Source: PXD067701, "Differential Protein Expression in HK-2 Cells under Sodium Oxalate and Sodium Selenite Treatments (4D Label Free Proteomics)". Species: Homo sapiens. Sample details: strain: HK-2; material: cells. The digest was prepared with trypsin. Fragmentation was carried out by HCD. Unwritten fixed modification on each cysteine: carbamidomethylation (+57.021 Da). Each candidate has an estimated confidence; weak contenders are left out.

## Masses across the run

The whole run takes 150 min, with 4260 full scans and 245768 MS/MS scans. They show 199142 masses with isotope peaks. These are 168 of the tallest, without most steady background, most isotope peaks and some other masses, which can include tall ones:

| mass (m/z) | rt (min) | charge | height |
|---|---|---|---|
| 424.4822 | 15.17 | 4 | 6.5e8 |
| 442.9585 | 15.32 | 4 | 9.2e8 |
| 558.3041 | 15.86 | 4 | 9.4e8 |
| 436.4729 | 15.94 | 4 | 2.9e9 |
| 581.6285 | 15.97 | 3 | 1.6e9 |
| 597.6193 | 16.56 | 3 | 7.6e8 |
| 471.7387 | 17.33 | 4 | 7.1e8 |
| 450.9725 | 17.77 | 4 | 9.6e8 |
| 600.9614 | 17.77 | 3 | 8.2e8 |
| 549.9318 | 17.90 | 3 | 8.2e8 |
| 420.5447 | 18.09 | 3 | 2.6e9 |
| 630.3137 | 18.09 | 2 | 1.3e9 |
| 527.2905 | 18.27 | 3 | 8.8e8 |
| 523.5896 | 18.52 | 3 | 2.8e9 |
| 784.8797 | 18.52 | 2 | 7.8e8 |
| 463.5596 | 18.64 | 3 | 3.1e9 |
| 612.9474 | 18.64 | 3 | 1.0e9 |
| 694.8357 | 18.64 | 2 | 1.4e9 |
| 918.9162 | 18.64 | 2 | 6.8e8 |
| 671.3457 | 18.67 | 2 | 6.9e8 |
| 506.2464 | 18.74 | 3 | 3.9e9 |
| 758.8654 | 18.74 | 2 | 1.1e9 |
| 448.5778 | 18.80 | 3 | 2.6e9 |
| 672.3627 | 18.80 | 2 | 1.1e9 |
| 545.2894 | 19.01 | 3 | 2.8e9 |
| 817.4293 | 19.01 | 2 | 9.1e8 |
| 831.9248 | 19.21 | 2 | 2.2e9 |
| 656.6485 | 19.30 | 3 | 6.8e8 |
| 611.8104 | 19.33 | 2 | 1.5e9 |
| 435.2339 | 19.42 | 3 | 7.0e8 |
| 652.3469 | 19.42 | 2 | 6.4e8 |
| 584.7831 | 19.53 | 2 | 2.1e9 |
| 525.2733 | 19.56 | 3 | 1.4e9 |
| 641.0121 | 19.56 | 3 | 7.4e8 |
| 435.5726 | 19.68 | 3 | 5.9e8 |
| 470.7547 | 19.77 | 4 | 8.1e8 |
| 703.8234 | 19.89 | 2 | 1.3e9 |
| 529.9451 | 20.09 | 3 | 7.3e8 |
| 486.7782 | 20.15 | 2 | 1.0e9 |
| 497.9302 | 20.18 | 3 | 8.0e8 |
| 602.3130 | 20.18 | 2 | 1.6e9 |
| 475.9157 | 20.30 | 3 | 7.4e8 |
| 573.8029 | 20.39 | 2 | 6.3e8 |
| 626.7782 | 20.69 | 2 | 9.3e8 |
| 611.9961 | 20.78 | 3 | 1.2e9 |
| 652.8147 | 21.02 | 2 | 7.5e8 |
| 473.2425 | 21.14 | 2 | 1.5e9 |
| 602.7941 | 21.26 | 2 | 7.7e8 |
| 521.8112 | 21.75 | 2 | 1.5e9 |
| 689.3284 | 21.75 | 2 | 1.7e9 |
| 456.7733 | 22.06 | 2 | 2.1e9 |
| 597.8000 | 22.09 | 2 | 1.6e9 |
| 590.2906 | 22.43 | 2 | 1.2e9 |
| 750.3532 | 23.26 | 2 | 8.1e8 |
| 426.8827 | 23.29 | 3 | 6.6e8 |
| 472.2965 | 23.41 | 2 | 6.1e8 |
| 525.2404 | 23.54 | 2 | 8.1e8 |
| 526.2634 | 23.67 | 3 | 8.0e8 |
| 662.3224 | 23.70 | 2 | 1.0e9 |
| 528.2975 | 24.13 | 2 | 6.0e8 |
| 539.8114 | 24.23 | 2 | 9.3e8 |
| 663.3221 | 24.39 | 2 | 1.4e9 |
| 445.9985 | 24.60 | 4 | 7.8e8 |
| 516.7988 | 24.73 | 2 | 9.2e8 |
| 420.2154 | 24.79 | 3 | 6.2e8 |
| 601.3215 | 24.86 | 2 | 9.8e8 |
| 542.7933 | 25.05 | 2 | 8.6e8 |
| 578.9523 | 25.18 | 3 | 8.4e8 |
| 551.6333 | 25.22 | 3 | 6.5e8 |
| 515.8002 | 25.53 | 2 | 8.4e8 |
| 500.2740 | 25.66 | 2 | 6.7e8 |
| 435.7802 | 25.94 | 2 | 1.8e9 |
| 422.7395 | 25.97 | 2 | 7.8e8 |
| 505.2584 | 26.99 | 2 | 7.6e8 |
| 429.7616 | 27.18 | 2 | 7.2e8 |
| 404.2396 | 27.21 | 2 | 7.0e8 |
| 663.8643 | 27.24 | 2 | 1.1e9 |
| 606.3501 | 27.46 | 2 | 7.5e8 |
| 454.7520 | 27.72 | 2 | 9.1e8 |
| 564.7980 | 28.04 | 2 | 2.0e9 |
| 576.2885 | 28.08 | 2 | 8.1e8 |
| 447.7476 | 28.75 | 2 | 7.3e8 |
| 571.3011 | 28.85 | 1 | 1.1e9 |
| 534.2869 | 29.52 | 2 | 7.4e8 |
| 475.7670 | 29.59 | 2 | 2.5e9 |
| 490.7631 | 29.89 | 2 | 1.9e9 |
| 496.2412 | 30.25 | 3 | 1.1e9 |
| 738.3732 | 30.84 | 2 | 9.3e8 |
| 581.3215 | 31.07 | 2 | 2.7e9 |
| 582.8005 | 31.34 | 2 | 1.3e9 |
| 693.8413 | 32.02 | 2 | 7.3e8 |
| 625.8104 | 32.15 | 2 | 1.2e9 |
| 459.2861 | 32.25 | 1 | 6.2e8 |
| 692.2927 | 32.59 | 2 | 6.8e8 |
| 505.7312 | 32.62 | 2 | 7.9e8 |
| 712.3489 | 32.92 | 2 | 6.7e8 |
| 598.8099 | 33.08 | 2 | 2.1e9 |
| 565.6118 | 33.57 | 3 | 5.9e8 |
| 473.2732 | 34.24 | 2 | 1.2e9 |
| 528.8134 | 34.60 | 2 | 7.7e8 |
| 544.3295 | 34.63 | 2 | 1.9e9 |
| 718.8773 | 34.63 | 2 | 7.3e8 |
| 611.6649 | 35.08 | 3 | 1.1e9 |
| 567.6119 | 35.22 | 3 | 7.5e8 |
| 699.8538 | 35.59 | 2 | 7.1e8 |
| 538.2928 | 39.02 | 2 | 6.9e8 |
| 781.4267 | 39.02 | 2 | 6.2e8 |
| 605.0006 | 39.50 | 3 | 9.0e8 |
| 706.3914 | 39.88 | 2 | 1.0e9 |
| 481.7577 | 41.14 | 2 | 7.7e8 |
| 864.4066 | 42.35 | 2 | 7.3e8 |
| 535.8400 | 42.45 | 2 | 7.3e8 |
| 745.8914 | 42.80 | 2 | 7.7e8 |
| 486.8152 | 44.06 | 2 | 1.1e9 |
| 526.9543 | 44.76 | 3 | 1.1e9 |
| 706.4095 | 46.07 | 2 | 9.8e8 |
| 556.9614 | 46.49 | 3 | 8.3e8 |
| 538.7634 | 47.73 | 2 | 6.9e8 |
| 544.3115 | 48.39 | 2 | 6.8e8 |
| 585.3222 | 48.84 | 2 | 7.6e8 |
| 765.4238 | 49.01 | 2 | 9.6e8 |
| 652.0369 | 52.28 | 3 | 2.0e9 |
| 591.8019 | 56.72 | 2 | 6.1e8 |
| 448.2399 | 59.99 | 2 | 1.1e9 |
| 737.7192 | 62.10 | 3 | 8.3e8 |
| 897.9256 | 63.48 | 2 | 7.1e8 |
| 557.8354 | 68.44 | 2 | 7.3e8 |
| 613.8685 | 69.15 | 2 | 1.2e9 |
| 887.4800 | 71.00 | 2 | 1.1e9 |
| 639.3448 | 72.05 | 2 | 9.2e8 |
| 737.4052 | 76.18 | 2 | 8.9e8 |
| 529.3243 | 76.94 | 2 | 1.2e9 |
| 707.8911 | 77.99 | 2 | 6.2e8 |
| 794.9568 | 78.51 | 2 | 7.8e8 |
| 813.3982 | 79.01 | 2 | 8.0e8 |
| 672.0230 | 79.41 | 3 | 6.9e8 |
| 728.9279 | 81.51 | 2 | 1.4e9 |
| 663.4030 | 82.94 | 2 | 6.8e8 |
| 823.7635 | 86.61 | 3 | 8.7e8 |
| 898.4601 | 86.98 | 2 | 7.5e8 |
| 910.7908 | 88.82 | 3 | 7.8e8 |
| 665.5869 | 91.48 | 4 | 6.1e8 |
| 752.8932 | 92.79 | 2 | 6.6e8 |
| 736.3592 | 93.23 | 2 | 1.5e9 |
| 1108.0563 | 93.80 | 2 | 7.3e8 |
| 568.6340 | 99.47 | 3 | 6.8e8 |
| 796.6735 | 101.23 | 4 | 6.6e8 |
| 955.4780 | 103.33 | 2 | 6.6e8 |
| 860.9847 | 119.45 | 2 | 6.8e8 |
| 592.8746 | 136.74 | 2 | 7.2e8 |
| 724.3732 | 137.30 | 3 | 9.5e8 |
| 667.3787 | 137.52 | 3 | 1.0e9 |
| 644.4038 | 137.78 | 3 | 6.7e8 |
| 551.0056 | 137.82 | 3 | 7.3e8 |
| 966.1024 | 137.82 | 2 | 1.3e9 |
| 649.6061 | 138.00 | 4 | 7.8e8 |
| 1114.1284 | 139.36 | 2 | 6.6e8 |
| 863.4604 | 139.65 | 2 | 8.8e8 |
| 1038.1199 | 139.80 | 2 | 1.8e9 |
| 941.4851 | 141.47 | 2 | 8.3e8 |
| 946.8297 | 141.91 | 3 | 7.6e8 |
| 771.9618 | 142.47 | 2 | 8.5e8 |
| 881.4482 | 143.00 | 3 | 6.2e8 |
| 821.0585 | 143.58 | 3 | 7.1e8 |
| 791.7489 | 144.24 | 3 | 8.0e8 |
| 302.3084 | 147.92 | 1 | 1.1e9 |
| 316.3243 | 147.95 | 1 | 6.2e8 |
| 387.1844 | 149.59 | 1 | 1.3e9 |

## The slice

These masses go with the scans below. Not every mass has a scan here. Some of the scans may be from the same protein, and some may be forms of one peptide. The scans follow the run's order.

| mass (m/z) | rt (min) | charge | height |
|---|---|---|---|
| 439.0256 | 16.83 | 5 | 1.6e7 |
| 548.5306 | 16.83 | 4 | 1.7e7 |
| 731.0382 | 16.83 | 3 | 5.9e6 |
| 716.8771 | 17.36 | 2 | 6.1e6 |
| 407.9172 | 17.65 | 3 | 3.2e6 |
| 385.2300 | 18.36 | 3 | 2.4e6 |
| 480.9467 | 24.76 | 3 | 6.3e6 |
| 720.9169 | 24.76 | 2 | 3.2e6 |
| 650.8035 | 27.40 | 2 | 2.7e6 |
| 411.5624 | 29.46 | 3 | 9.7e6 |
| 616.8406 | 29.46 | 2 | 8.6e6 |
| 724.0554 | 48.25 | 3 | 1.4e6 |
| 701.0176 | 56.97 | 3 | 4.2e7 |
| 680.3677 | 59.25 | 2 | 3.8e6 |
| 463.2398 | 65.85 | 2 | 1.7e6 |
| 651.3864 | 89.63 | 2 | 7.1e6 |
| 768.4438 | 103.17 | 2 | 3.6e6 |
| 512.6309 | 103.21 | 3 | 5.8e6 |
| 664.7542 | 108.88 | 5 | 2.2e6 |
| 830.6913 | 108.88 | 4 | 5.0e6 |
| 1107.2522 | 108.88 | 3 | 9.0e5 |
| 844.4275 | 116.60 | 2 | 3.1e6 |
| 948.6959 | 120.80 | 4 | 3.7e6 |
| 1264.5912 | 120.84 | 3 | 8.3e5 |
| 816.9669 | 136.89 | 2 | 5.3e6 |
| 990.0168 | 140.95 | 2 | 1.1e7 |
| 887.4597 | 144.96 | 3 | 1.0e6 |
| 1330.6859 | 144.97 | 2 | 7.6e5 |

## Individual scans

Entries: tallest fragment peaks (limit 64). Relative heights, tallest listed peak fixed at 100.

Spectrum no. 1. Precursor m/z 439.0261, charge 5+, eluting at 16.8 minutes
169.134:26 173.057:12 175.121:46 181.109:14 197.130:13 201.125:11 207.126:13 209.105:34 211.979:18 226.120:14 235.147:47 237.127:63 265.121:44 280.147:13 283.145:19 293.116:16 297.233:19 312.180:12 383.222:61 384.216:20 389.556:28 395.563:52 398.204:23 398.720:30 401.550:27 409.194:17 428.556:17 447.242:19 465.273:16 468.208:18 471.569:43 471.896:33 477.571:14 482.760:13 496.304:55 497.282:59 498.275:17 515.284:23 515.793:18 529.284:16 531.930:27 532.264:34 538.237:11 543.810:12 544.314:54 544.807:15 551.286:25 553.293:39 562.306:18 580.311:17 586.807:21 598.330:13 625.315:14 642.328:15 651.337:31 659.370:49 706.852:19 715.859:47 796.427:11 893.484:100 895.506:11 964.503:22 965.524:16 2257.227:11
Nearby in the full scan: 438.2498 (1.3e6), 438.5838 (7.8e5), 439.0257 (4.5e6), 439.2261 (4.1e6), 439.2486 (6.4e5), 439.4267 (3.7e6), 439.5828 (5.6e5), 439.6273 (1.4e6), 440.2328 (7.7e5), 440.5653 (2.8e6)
Interpretation: GDKPVTYEEAHAPHYIAHR (0.99)
Fragment ions: y1 at 175.121; y2 at 312.180; y3 at 383.222; y4 at 496.304; y5 at 659.370; y6 at 796.427; y6++ at 398.720; y7 at 893.484; y7++ at 447.242; y8 at 964.503; y8++ at 482.760; y9++ at 551.286; y10++ at 586.807; y11++ at 651.337; y12++ at 715.859; y12+++ at 477.571; y13+++ at 531.930; b2 at 173.057; b4 at 398.204; b5 at 497.282; b6 at 598.330; y5-NH3 at 642.328; y12-H2O++ at 706.852; b3-H2O at 283.145; b6-H2O at 580.311; int. PV-CO at 169.134; int. AH-CO at 181.109; int. PV at 197.130; int. VT at 201.125; int. AH at 209.105; int. TY-CO at 237.127; int. TY at 265.121; int. YE at 293.116; y13+++ isotope at 532.264

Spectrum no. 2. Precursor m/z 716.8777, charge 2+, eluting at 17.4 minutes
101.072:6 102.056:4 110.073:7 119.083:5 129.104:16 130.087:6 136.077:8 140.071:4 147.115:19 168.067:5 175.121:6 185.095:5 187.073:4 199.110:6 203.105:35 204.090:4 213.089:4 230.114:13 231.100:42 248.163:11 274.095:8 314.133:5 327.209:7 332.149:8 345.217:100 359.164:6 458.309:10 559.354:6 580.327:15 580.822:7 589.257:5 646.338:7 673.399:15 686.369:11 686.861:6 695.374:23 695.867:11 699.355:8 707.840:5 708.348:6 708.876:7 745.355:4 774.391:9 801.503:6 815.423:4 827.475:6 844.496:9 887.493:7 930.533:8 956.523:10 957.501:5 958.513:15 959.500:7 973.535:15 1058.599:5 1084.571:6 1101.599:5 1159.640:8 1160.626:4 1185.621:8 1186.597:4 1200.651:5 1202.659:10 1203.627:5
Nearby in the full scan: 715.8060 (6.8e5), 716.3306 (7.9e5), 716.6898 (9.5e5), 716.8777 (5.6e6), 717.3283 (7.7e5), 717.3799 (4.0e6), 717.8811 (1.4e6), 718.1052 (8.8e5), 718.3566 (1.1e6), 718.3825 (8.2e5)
Interpretation: TETQEK[Carbamyl]NTLPTK (0.90)
Fragment ions: y1 at 147.115; y2 at 248.163; y3 at 345.217; y4 at 458.309; y5 at 559.354; y6 at 673.399; y7 at 844.496; y8 at 973.535; y9 at 1101.599; y10 at 1202.659; b2 at 231.100; b3 at 332.149; b5 at 589.257; y1-H2O at 129.104; y1-NH3 at 130.087; y3-H2O at 327.209; y7-NH3 at 827.475; y8-NH3 at 956.523; y9-NH3 at 1084.571; y10-NH3 at 1185.621; b2-H2O at 213.089; b3-H2O at 314.133; a2 at 203.105; int. PT at 199.110; imm Q at 101.072; imm E at 102.056

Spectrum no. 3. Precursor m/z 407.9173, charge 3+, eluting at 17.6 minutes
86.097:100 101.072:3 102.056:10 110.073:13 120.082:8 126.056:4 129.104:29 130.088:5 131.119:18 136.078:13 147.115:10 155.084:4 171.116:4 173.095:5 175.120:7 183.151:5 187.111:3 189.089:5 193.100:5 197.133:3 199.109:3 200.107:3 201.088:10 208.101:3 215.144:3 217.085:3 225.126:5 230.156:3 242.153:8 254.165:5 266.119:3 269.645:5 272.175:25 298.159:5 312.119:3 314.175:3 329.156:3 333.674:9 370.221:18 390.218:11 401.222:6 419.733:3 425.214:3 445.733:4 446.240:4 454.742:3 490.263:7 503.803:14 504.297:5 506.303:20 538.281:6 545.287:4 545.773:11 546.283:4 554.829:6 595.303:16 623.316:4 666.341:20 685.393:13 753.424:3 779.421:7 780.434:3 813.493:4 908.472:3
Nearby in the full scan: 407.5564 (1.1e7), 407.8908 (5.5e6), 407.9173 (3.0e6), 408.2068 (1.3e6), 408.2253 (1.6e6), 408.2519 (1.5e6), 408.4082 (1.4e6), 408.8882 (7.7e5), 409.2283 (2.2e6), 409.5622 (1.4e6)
Interpretation: IPPTKPEIQAK (0.85)
Fragment ions: y1 at 147.115; y4++ at 230.156; y6 at 685.393; y7 at 813.493; y9++ at 506.303; y10++ at 554.829; y10+++ at 370.221; y1-H2O at 129.104; y1-NH3 at 130.088; a2 at 183.151; imm L/I at 86.097; imm Q at 101.072; imm E at 102.056

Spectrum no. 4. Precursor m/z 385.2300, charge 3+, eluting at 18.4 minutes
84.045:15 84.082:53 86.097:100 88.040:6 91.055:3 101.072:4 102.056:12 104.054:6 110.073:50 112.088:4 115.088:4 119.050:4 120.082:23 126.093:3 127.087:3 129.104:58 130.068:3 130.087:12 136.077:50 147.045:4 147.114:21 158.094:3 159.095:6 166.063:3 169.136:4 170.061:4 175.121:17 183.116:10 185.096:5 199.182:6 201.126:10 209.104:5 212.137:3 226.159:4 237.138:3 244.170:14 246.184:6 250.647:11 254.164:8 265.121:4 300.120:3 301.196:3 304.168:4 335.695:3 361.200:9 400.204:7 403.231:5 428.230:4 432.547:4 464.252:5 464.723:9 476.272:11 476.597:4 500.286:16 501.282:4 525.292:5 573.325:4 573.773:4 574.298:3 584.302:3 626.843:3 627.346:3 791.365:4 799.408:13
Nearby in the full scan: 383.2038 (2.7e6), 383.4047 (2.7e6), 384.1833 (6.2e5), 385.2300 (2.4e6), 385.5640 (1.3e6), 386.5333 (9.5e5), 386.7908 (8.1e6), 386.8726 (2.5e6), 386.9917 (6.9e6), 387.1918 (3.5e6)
Interpretation: IIKPSDPVER (0.75)
Fragment ions: y1 at 175.121; y3 at 403.231; y4 at 500.286; y4++ at 250.647; y7 at 799.408; y7++ at 400.204; y8++ at 464.252; y1-NH3 at 158.094; b3-H2O++ at 169.136; a2 at 199.182; int. PSD at 300.120; imm E-H2O at 84.045; imm K-NH3 at 84.082; imm L/I at 86.097; imm D at 88.040; imm E at 102.056; imm R-NH3 at 112.088

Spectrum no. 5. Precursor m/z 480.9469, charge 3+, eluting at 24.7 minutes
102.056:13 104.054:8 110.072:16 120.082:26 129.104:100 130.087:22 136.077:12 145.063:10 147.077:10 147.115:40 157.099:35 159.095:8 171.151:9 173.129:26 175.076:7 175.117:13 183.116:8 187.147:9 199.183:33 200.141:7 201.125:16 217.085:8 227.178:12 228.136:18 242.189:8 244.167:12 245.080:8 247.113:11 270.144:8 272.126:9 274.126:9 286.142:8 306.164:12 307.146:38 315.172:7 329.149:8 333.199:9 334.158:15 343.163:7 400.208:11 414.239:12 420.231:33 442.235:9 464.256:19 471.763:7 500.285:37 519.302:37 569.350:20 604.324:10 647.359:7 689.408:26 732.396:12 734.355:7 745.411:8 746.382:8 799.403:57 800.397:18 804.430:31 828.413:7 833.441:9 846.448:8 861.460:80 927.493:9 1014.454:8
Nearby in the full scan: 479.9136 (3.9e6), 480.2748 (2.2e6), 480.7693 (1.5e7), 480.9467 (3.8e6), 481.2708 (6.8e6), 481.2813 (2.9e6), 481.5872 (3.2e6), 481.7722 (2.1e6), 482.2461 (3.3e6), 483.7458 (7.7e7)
Interpretation: SSIIIKPSDPVER (0.90)
Fragment ions: y1 at 175.117; y4 at 500.285; y7 at 799.403; y7++ at 400.208; y8 at 927.493; y8++ at 464.256; b2 at 175.076; y6-NH3++ at 343.163; b3-H2O at 270.144; a2 at 147.077; imm E at 102.056

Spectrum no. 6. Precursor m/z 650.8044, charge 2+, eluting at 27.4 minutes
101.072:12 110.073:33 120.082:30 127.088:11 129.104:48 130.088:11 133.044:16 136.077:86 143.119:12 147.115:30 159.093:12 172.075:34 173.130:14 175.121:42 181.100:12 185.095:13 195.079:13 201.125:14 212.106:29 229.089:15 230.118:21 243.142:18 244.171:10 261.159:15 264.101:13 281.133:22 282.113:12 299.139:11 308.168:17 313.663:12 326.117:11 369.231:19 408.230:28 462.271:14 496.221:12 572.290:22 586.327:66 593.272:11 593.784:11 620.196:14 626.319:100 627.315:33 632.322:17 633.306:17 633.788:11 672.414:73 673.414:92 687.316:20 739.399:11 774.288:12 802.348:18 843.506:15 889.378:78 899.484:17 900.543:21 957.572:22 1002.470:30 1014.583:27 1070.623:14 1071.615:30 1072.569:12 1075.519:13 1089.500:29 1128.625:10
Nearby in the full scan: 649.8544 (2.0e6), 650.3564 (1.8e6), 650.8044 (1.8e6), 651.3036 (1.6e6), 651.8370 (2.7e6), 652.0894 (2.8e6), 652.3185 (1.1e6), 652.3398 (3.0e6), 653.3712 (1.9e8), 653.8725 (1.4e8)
Interpretation: NPSISDDSYFR (0.99)
Fragment ions: y1 at 175.121; y4 at 572.290; y5 at 687.316; y6 at 802.348; y7 at 889.378; y8 at 1002.470; y9 at 1089.500; y10++ at 593.784; b2 at 212.106; b3 at 299.139; b2-NH3 at 195.079; b3-NH3 at 282.113; imm F at 120.082; imm Y at 136.077

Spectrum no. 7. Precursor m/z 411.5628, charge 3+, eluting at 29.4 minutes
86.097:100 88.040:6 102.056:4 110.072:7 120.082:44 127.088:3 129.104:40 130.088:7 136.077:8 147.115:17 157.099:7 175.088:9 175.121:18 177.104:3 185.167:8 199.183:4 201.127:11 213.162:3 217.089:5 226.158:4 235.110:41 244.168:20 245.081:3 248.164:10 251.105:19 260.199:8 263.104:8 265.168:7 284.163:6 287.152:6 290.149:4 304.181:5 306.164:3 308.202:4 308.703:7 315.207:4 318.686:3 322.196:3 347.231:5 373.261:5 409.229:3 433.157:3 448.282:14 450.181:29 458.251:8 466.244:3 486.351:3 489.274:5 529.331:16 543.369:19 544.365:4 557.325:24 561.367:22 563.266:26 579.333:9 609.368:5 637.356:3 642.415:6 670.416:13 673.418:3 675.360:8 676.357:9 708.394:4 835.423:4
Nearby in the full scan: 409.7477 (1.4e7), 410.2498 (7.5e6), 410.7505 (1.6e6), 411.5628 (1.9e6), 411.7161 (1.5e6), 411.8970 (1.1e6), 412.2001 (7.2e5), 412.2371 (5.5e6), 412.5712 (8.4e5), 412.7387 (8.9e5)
Interpretation: FRPGVLLCDR (0.99)
Fragment ions: y1 at 175.121; y2 at 290.149; y3 at 450.181; y4 at 563.266; y5 at 676.357; b2 at 304.181; b4 at 458.251; b5 at 557.325; b6 at 670.416; y3-NH3 at 433.157; b2-NH3 at 287.152; a5 at 529.331; a6 at 642.415; imm L/I at 86.097; imm D at 88.040; imm F at 120.082

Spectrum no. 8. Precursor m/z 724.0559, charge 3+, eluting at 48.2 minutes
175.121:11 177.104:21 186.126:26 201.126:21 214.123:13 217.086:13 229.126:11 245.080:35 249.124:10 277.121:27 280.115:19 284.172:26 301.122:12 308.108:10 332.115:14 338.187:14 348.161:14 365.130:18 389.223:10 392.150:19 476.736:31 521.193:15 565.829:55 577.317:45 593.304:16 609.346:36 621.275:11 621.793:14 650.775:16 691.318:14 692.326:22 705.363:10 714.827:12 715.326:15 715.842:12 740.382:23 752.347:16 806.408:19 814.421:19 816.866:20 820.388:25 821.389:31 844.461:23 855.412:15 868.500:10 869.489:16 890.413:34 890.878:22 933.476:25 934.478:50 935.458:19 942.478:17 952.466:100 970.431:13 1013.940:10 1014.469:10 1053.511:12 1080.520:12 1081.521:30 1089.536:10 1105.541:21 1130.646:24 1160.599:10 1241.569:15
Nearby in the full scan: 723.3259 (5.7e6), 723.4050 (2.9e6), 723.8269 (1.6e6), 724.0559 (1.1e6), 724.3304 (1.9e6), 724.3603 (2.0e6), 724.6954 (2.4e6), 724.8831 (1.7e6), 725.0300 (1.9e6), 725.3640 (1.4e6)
Interpretation: NVLVDNIELASTSSPEEKPK (0.60)
Fragment ions: y7 at 814.421; y10 at 1089.536; y11 at 1160.599; b2 at 214.123; y15-H2O++ at 806.408; a2 at 186.126

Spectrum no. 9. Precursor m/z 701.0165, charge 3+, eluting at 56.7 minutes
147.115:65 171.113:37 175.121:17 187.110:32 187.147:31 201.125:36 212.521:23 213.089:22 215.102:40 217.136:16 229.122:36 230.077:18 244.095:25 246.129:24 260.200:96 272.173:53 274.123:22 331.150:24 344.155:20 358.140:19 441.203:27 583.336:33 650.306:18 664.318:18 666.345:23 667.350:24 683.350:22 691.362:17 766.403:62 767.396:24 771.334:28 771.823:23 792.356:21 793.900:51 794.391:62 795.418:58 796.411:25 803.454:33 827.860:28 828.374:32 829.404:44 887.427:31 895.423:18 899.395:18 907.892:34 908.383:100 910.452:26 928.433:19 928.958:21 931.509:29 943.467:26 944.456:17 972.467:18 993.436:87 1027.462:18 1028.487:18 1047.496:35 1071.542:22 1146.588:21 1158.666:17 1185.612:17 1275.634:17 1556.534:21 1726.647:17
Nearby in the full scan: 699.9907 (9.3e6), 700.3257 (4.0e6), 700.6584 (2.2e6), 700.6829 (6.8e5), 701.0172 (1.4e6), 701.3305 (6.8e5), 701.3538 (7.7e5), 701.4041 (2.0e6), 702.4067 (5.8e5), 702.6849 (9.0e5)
Interpretation: unidentified

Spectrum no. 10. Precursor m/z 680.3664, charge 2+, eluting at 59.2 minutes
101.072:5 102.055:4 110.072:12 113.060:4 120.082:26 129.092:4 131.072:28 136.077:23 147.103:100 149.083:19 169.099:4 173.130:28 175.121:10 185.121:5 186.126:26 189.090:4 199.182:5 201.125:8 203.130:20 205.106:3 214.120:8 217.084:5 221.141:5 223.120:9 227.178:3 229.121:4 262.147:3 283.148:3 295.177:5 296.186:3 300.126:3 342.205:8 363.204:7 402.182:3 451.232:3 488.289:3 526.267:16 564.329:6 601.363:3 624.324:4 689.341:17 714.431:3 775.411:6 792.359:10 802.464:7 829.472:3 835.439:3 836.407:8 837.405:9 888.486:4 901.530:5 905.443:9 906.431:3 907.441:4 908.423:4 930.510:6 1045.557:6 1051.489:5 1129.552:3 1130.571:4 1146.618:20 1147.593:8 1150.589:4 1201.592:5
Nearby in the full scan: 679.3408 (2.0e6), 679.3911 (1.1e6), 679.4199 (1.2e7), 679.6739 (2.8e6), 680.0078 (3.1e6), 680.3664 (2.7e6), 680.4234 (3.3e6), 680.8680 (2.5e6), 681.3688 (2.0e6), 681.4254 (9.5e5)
Interpretation: NVTDTDILALER (0.90)
Fragment ions: y1 at 175.121; y4 at 488.289; y5 at 601.363; y7 at 829.472; y8 at 930.510; y9 at 1045.557; y10 at 1146.618; b2 at 214.120; y10-NH3 at 1129.552; a2 at 186.126; imm E at 102.055

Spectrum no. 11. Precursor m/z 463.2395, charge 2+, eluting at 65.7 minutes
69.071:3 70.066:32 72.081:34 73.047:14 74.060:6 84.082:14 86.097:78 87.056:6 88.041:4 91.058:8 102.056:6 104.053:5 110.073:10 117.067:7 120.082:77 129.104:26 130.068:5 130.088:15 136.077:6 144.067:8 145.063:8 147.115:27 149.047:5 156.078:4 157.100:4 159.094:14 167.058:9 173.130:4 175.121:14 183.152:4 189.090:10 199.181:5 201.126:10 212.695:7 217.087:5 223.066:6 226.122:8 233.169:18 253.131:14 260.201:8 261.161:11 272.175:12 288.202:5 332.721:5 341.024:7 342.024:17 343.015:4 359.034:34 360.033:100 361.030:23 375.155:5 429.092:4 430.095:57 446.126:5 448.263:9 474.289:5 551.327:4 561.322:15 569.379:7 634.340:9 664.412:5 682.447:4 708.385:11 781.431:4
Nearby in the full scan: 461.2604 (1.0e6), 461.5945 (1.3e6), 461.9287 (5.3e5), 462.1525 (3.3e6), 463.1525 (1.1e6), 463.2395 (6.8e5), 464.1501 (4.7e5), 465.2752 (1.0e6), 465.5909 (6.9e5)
Interpretation: SGFWGMIK (0.80)
Fragment ions: y1 at 147.115; y2 at 260.201; y4 at 448.263; y5 at 634.340; y6 at 781.431; b2 at 145.063; y1-H2O at 129.104; y1-NH3 at 130.088; a2 at 117.067; int. WGM at 375.155; imm K-NH3 at 84.082; imm L/I at 86.097; imm M at 104.053; imm F at 120.082; imm W at 159.094

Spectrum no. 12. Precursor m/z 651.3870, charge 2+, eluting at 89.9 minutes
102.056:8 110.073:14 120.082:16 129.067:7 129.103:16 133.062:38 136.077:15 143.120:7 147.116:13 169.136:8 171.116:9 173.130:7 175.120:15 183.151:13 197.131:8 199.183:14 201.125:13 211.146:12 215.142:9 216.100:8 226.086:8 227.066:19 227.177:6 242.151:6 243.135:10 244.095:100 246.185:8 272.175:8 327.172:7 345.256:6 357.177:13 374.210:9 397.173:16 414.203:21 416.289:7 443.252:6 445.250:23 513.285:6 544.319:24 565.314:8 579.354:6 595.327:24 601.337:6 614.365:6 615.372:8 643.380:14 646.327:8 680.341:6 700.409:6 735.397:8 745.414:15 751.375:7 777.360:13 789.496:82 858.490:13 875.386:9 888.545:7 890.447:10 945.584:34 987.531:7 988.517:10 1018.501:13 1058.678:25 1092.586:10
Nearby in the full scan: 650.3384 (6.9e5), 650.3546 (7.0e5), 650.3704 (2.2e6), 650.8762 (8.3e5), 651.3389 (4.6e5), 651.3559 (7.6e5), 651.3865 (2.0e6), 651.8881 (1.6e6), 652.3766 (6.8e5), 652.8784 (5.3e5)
Interpretation: DQLGVPLYAVVK (0.99)
Fragment ions: y1 at 147.116; y2 at 246.185; y3 at 345.256; y4 at 416.289; y5 at 579.354; y7 at 789.496; y8 at 888.545; y9 at 945.584; y10 at 1058.678; b2 at 244.095; b3 at 357.177; b4 at 414.203; y1-H2O at 129.103; b2-H2O at 226.086; b2-NH3 at 227.066; b4-NH3 at 397.173; a2 at 216.100; int. LG-CO at 143.120; int. VP-CO at 169.136; int. LG at 171.116; int. PL-CO at 183.151; int. VP at 197.131; int. PL at 211.146; int. QL at 242.151; int. PLY at 374.210; int. PLYA at 445.250; int. PLYAV at 544.319; imm Y at 136.077

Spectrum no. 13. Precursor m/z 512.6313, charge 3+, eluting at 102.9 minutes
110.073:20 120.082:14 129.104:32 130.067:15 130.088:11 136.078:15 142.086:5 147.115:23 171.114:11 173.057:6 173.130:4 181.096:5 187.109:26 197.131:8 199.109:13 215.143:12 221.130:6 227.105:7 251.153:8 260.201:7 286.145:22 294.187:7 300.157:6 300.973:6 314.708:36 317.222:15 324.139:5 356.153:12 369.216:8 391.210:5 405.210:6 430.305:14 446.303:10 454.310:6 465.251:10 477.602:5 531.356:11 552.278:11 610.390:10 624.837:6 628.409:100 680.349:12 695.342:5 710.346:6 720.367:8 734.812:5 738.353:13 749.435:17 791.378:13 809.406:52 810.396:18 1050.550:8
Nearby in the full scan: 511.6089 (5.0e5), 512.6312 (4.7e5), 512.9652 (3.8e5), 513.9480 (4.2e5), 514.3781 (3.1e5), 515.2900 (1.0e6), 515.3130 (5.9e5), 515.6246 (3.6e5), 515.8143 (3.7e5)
Interpretation: DVLHSWAVPTLGLK (0.99)
Fragment ions: y1 at 147.115; y2 at 260.201; y3 at 317.222; y4 at 430.305; y5 at 531.356; y6 at 628.409; y6++ at 314.708; b4 at 465.251; b5 at 552.278; b6 at 738.353; b7 at 809.406; b7++ at 405.210; y1-H2O at 129.104; y1-NH3 at 130.088; y6-H2O at 610.390; b6-H2O at 720.367; b7-H2O at 791.378; a2 at 187.109; int. AV at 171.114; int. VP at 197.131; int. PT at 199.109; int. TL at 215.143; int. LH at 251.153; int. AVPT at 369.216; imm H at 110.073

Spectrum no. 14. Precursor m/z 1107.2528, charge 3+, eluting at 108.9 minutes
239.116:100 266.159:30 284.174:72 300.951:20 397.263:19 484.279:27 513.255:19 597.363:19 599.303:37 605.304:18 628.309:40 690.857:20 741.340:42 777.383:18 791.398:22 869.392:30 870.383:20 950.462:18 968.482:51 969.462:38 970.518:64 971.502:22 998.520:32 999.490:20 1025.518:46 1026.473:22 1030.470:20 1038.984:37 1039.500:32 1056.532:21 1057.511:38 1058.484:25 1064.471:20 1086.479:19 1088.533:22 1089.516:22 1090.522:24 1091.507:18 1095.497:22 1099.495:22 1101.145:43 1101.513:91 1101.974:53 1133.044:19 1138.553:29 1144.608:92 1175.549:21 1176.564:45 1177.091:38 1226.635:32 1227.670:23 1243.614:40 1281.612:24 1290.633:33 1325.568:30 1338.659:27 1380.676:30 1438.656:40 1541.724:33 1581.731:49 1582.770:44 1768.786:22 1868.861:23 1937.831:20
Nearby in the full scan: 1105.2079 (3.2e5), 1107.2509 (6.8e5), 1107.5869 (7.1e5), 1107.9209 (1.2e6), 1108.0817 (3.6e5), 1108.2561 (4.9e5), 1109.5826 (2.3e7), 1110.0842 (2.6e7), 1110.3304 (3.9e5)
Interpretation: HTSTSNIQVGLAELTSVSNHVSSPFELSIHK (0.90)
Fragment ions: y2 at 284.174; y3 at 397.263; y4 at 484.279; y5 at 597.363; y8 at 970.518; y10 at 1144.608; y12++ at 690.857; y14++ at 791.398; b2 at 239.116; b7 at 741.340; b8 at 869.392; b9 at 968.482; b10 at 1025.518; b10++ at 513.255; b12++ at 605.304; b13 at 1338.659; b21++ at 1088.533; y2-H2O at 266.159; y11-NH3 at 1226.635; b9-H2O at 950.462

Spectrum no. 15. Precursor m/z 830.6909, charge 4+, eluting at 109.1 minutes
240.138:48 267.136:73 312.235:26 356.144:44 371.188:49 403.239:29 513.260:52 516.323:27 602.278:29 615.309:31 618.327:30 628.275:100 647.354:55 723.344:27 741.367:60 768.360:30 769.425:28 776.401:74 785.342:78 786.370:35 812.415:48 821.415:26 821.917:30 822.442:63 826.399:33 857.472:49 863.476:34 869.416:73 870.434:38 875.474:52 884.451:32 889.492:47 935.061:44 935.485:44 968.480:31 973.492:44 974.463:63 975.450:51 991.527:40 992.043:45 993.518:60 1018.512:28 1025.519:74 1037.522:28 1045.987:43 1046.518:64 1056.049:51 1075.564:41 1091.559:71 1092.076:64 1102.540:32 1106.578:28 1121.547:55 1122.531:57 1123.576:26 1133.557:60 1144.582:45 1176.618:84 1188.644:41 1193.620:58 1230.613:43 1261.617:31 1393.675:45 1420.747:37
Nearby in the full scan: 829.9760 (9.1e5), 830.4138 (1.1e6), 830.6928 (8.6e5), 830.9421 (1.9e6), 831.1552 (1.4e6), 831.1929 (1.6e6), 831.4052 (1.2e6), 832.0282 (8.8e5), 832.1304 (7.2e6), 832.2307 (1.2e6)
Same neutral mass as scan 14, in a different charge state and at about the same time. Recurring here: scan 14's b9, b10, b10++ and y10.
Interpretation: HTSTSNIQVGLAELTSVSNHVSSPFELSIHK (0.90)
Fragment ions: y10 at 1144.582; y16++ at 884.451; y18++ at 991.527; y19++ at 1056.049; y20++ at 1091.559; y22++ at 1176.618; b6 at 628.275; b7 at 741.367; b7++ at 371.188; b8 at 869.416; b9 at 968.480; b10 at 1025.519; b10++ at 513.260; b7-H2O at 723.344; b11-NH3 at 1121.547; b22-NH3++ at 1123.576

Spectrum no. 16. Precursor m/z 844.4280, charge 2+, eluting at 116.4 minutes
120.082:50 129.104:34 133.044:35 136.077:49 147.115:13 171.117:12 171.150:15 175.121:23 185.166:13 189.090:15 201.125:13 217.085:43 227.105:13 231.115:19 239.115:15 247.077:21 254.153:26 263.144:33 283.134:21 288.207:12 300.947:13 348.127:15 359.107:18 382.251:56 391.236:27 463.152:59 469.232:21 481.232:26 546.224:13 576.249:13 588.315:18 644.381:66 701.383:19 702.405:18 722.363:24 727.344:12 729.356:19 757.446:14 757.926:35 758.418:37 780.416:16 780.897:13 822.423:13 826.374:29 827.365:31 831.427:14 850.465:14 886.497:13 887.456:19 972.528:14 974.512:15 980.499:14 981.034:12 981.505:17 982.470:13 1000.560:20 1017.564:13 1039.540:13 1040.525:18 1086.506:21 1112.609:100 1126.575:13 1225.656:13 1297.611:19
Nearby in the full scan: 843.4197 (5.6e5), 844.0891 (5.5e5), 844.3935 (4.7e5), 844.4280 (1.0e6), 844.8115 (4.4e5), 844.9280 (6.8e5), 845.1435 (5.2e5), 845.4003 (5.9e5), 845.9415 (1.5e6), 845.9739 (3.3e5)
Interpretation: unknown

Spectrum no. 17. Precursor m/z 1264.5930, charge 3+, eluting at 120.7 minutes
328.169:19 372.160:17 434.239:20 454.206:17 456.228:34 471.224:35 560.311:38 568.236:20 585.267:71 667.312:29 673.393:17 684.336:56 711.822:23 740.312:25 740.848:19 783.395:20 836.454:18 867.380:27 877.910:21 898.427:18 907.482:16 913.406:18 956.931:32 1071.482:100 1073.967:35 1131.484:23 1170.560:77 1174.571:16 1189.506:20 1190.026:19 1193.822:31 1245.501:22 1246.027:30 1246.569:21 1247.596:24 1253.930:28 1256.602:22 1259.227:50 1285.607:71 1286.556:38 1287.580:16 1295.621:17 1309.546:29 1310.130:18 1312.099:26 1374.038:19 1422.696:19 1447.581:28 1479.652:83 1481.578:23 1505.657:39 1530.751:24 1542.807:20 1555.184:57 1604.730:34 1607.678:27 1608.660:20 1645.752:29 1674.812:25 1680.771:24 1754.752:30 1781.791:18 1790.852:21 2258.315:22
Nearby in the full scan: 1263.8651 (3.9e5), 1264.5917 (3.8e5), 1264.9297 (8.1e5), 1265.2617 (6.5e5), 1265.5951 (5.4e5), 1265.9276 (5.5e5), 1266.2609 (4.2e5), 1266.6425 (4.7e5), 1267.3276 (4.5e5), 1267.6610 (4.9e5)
Interpretation: NVNQEVVDFEKLDDYASAFQGHDVGFCCLGTTR (0.99)
Fragment ions: y4 at 434.239; y7 at 867.380; y9 at 1071.482; y10 at 1170.560; y12++ at 711.822; y13 at 1479.652; y14 at 1607.678; y15 at 1754.752; y16++ at 913.406; y17++ at 956.931; y19++ at 1073.967; y20++ at 1131.484; b4 at 456.228; b5 at 585.267; b6 at 684.336; b7 at 783.395; b8 at 898.427; b13 at 1530.751; b14 at 1645.752; b5-NH3 at 568.236; b6-NH3 at 667.312; b11-NH3 at 1285.607; b15-H2O at 1790.852; int. VNQE at 471.224

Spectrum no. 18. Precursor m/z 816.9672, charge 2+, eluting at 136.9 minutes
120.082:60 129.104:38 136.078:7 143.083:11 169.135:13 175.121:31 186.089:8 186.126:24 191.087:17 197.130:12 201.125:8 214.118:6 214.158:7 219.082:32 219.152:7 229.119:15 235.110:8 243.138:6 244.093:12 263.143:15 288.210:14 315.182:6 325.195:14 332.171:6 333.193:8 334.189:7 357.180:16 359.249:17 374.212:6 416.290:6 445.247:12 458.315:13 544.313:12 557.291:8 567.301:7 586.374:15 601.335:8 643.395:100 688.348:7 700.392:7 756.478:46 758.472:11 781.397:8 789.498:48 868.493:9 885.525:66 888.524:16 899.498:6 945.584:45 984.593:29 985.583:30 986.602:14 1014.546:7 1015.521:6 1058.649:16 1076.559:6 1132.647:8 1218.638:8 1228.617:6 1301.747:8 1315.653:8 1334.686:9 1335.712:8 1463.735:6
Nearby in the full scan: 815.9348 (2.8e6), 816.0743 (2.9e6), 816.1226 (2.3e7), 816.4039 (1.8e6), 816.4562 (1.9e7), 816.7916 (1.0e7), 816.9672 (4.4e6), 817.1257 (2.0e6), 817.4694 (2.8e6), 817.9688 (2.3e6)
Relative to scan 12, the neutral mass is about 331.16 Da heavier. Recurring here: scan 12's y4, y7 and y9. Shifted by that mass: that scan's b3 to 688.348 (b6 here).
Interpretation: SMLDQLGVPLYAVVK (0.90)
Fragment ions: y4 at 416.290; y7 at 789.498; y9 at 945.584; y10 at 1058.649; y12 at 1301.747; b2 at 219.082; b3 at 332.171; b6 at 688.348; y1-H2O at 129.104; a2 at 191.087; imm Y at 136.078
Further peaks fit a co-eluting peptide: GKFPVQLENVDSFVELGQVALR (3+, m/z 815.79): y1 at 175.121; b2 at 186.126; b3 at 333.193; y4 at 458.315; y5 at 586.374; y6 at 643.395; y7 at 756.478; y8 at 885.525; y9 at 984.593

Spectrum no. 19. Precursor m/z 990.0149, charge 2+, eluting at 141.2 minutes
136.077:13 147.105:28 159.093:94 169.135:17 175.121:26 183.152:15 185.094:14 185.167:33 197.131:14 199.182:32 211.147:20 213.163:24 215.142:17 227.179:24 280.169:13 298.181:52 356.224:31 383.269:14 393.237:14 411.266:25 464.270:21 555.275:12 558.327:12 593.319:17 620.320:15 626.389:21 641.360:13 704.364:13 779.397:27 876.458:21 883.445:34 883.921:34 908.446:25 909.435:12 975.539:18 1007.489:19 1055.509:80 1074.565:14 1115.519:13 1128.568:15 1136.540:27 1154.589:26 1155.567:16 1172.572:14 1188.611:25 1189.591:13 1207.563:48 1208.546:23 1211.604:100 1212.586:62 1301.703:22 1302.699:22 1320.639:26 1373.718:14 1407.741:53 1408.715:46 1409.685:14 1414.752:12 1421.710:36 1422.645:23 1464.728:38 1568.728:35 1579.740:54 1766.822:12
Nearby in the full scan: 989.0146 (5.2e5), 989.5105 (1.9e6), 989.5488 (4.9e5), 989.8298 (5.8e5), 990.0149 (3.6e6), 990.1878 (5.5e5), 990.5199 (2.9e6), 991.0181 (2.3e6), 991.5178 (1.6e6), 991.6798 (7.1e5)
Interpretation: SPLLFTLAENCIDQVMK (0.90)
Fragment ions: y5 at 620.320; y8 at 1007.489; y9 at 1136.540; y10 at 1207.563; y11 at 1320.639; y12 at 1421.710; y13 at 1568.728; b2 at 185.094; b3 at 298.181; b4 at 411.266; b5 at 558.327; b3-H2O at 280.169; b6-H2O at 641.360; a4 at 383.269

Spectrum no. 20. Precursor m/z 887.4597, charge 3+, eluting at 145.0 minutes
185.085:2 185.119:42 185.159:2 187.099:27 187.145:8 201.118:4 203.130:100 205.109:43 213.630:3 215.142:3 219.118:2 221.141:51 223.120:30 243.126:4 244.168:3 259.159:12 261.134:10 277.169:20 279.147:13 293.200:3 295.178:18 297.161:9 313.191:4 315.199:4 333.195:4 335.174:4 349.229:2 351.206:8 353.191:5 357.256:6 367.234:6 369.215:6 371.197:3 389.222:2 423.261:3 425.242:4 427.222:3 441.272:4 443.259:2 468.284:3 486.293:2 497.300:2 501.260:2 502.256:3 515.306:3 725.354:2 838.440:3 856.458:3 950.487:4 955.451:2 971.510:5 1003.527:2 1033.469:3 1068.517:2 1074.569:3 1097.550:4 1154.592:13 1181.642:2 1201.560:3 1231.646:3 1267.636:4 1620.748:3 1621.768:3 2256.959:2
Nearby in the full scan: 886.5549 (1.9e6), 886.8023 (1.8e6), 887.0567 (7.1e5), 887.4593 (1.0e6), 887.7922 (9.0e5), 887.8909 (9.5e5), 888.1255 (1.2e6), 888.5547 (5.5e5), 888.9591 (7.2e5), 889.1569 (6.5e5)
Interpretation: TINGEDILFAMSTLGFDSYVEPLK (0.90)
Fragment ions: y3 at 357.256; y4 at 486.293; y8 at 950.487; y9 at 1097.550; y10 at 1154.592; y11 at 1267.636; b2 at 215.142; b8 at 856.458; b9 at 1003.527; b10 at 1074.569; y4-H2O at 468.284; b7-H2O at 725.354; b8-H2O at 838.440; a2 at 187.145

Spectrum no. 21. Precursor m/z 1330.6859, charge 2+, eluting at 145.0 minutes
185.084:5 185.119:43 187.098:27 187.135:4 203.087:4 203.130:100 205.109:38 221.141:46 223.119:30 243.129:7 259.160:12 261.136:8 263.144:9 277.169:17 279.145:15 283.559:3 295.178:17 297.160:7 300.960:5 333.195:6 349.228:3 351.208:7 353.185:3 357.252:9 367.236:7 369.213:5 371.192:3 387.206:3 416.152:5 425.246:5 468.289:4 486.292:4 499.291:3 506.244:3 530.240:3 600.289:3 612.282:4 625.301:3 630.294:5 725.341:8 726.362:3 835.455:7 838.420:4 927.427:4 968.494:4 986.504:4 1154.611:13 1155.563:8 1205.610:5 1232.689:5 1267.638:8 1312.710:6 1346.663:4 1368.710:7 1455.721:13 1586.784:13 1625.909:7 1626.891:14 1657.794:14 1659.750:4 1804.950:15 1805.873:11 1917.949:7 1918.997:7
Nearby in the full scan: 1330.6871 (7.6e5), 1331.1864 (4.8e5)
Same neutral mass as scan 20, in a different charge state and at about the same time. Shared peaks include that scan's y3, y4 and y11.
Interpretation: TINGEDILFAMSTLGFDSYVEPLK (0.90)
Fragment ions: y3 at 357.252; y4 at 486.292; y7 at 835.455; y11 at 1267.638; y12 at 1368.710; y13 at 1455.721; y14 at 1586.784; y15 at 1657.794; y17 at 1917.949; b11 at 1205.610; y4-H2O at 468.289; b7-H2O at 725.341; b8-H2O at 838.420

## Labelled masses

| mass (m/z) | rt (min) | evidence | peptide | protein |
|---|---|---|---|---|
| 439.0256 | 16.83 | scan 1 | GDKPVTYEEAHAPHYIAHR | MRPS24 |
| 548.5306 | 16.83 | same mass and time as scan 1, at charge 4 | GDKPVTYEEAHAPHYIAHR | MRPS24 |
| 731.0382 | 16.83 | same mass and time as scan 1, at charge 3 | GDKPVTYEEAHAPHYIAHR | MRPS24 |
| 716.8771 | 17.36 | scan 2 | TETQEK[Carbamyl]NTLPTK | TMSB10 |
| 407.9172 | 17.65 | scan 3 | IPPTKPEIQAK | SUGP2 |
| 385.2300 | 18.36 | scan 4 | IIKPSDPVER (uncertain) | LUZP1, if the peptide is right |
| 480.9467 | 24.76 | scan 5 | SSIIIKPSDPVER | LUZP1 |
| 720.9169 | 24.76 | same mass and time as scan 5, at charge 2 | SSIIIKPSDPVER | LUZP1 |
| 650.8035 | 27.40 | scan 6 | NPSISDDSYFR | SUGP2 |
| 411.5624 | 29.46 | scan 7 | FRPGVLLCDR | HTATIP2 |
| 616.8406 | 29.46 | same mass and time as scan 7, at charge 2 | FRPGVLLCDR | HTATIP2 |
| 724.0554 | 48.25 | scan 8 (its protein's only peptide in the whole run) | NVLVDNIELASTSSPEEKPK (uncertain) | NIPAL4, if the peptide is right (rests on one peptide) |
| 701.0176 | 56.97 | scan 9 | unknown | - |
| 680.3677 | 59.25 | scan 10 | NVTDTDILALER | GPR89A |
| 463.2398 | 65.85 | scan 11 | SGFWGMIK (uncertain) | GPR89A, if the peptide is right |
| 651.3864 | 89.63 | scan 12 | DQLGVPLYAVVK | PRXL2A |
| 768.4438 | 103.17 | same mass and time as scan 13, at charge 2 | DVLHSWAVPTLGLK | MT-CO2 |
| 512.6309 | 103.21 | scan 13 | DVLHSWAVPTLGLK | MT-CO2 |
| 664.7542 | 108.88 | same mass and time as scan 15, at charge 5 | HTSTSNIQVGLAELTSVSNHVSSPFELSIHK | LUZP1 |
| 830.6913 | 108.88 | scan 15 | HTSTSNIQVGLAELTSVSNHVSSPFELSIHK | LUZP1 |
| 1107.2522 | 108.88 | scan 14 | HTSTSNIQVGLAELTSVSNHVSSPFELSIHK | LUZP1 |
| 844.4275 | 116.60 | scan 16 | unknown | - |
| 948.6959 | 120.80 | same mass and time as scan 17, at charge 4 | NVNQEVVDFEKLDDYASAFQGHDVGFCCLGTTR | HTATIP2 |
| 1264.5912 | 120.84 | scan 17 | NVNQEVVDFEKLDDYASAFQGHDVGFCCLGTTR | HTATIP2 |
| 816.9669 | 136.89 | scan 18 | SMLDQLGVPLYAVVK | PRXL2A |
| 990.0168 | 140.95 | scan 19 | SPLLFTLAENCIDQVMK | TTC27 |
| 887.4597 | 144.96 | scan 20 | TINGEDILFAMSTLGFDSYVEPLK | NFYB |
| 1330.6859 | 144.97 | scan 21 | TINGEDILFAMSTLGFDSYVEPLK | NFYB |

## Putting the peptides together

- Scans 3 and 6: 2 peptides of SURP and G-patch domain-containing protein 2 (SUGP2, Q8IX01). These scans cover residues 94-104 and 559-569 of its 1082 residues.
- Scans 5, 14 and 15: 2 peptides of Leucine zipper protein 1 (LUZP1, Q86V48). These scans cover residues 818-848 and 877-889 of its 1076 residues. Scan 4 may belong here too.
- Scans 7 and 17: 2 peptides of Protein HTATIP2 (HTATIP2, Q9BUP3). These scans cover residues 64-96 and 165-174 of its 242 residues.
- Scans 12 and 18: 2 peptides of Peroxiredoxin-like 2A (PRXL2A, Q9BRX8). These scans cover residues 100-114 of its 229 residues.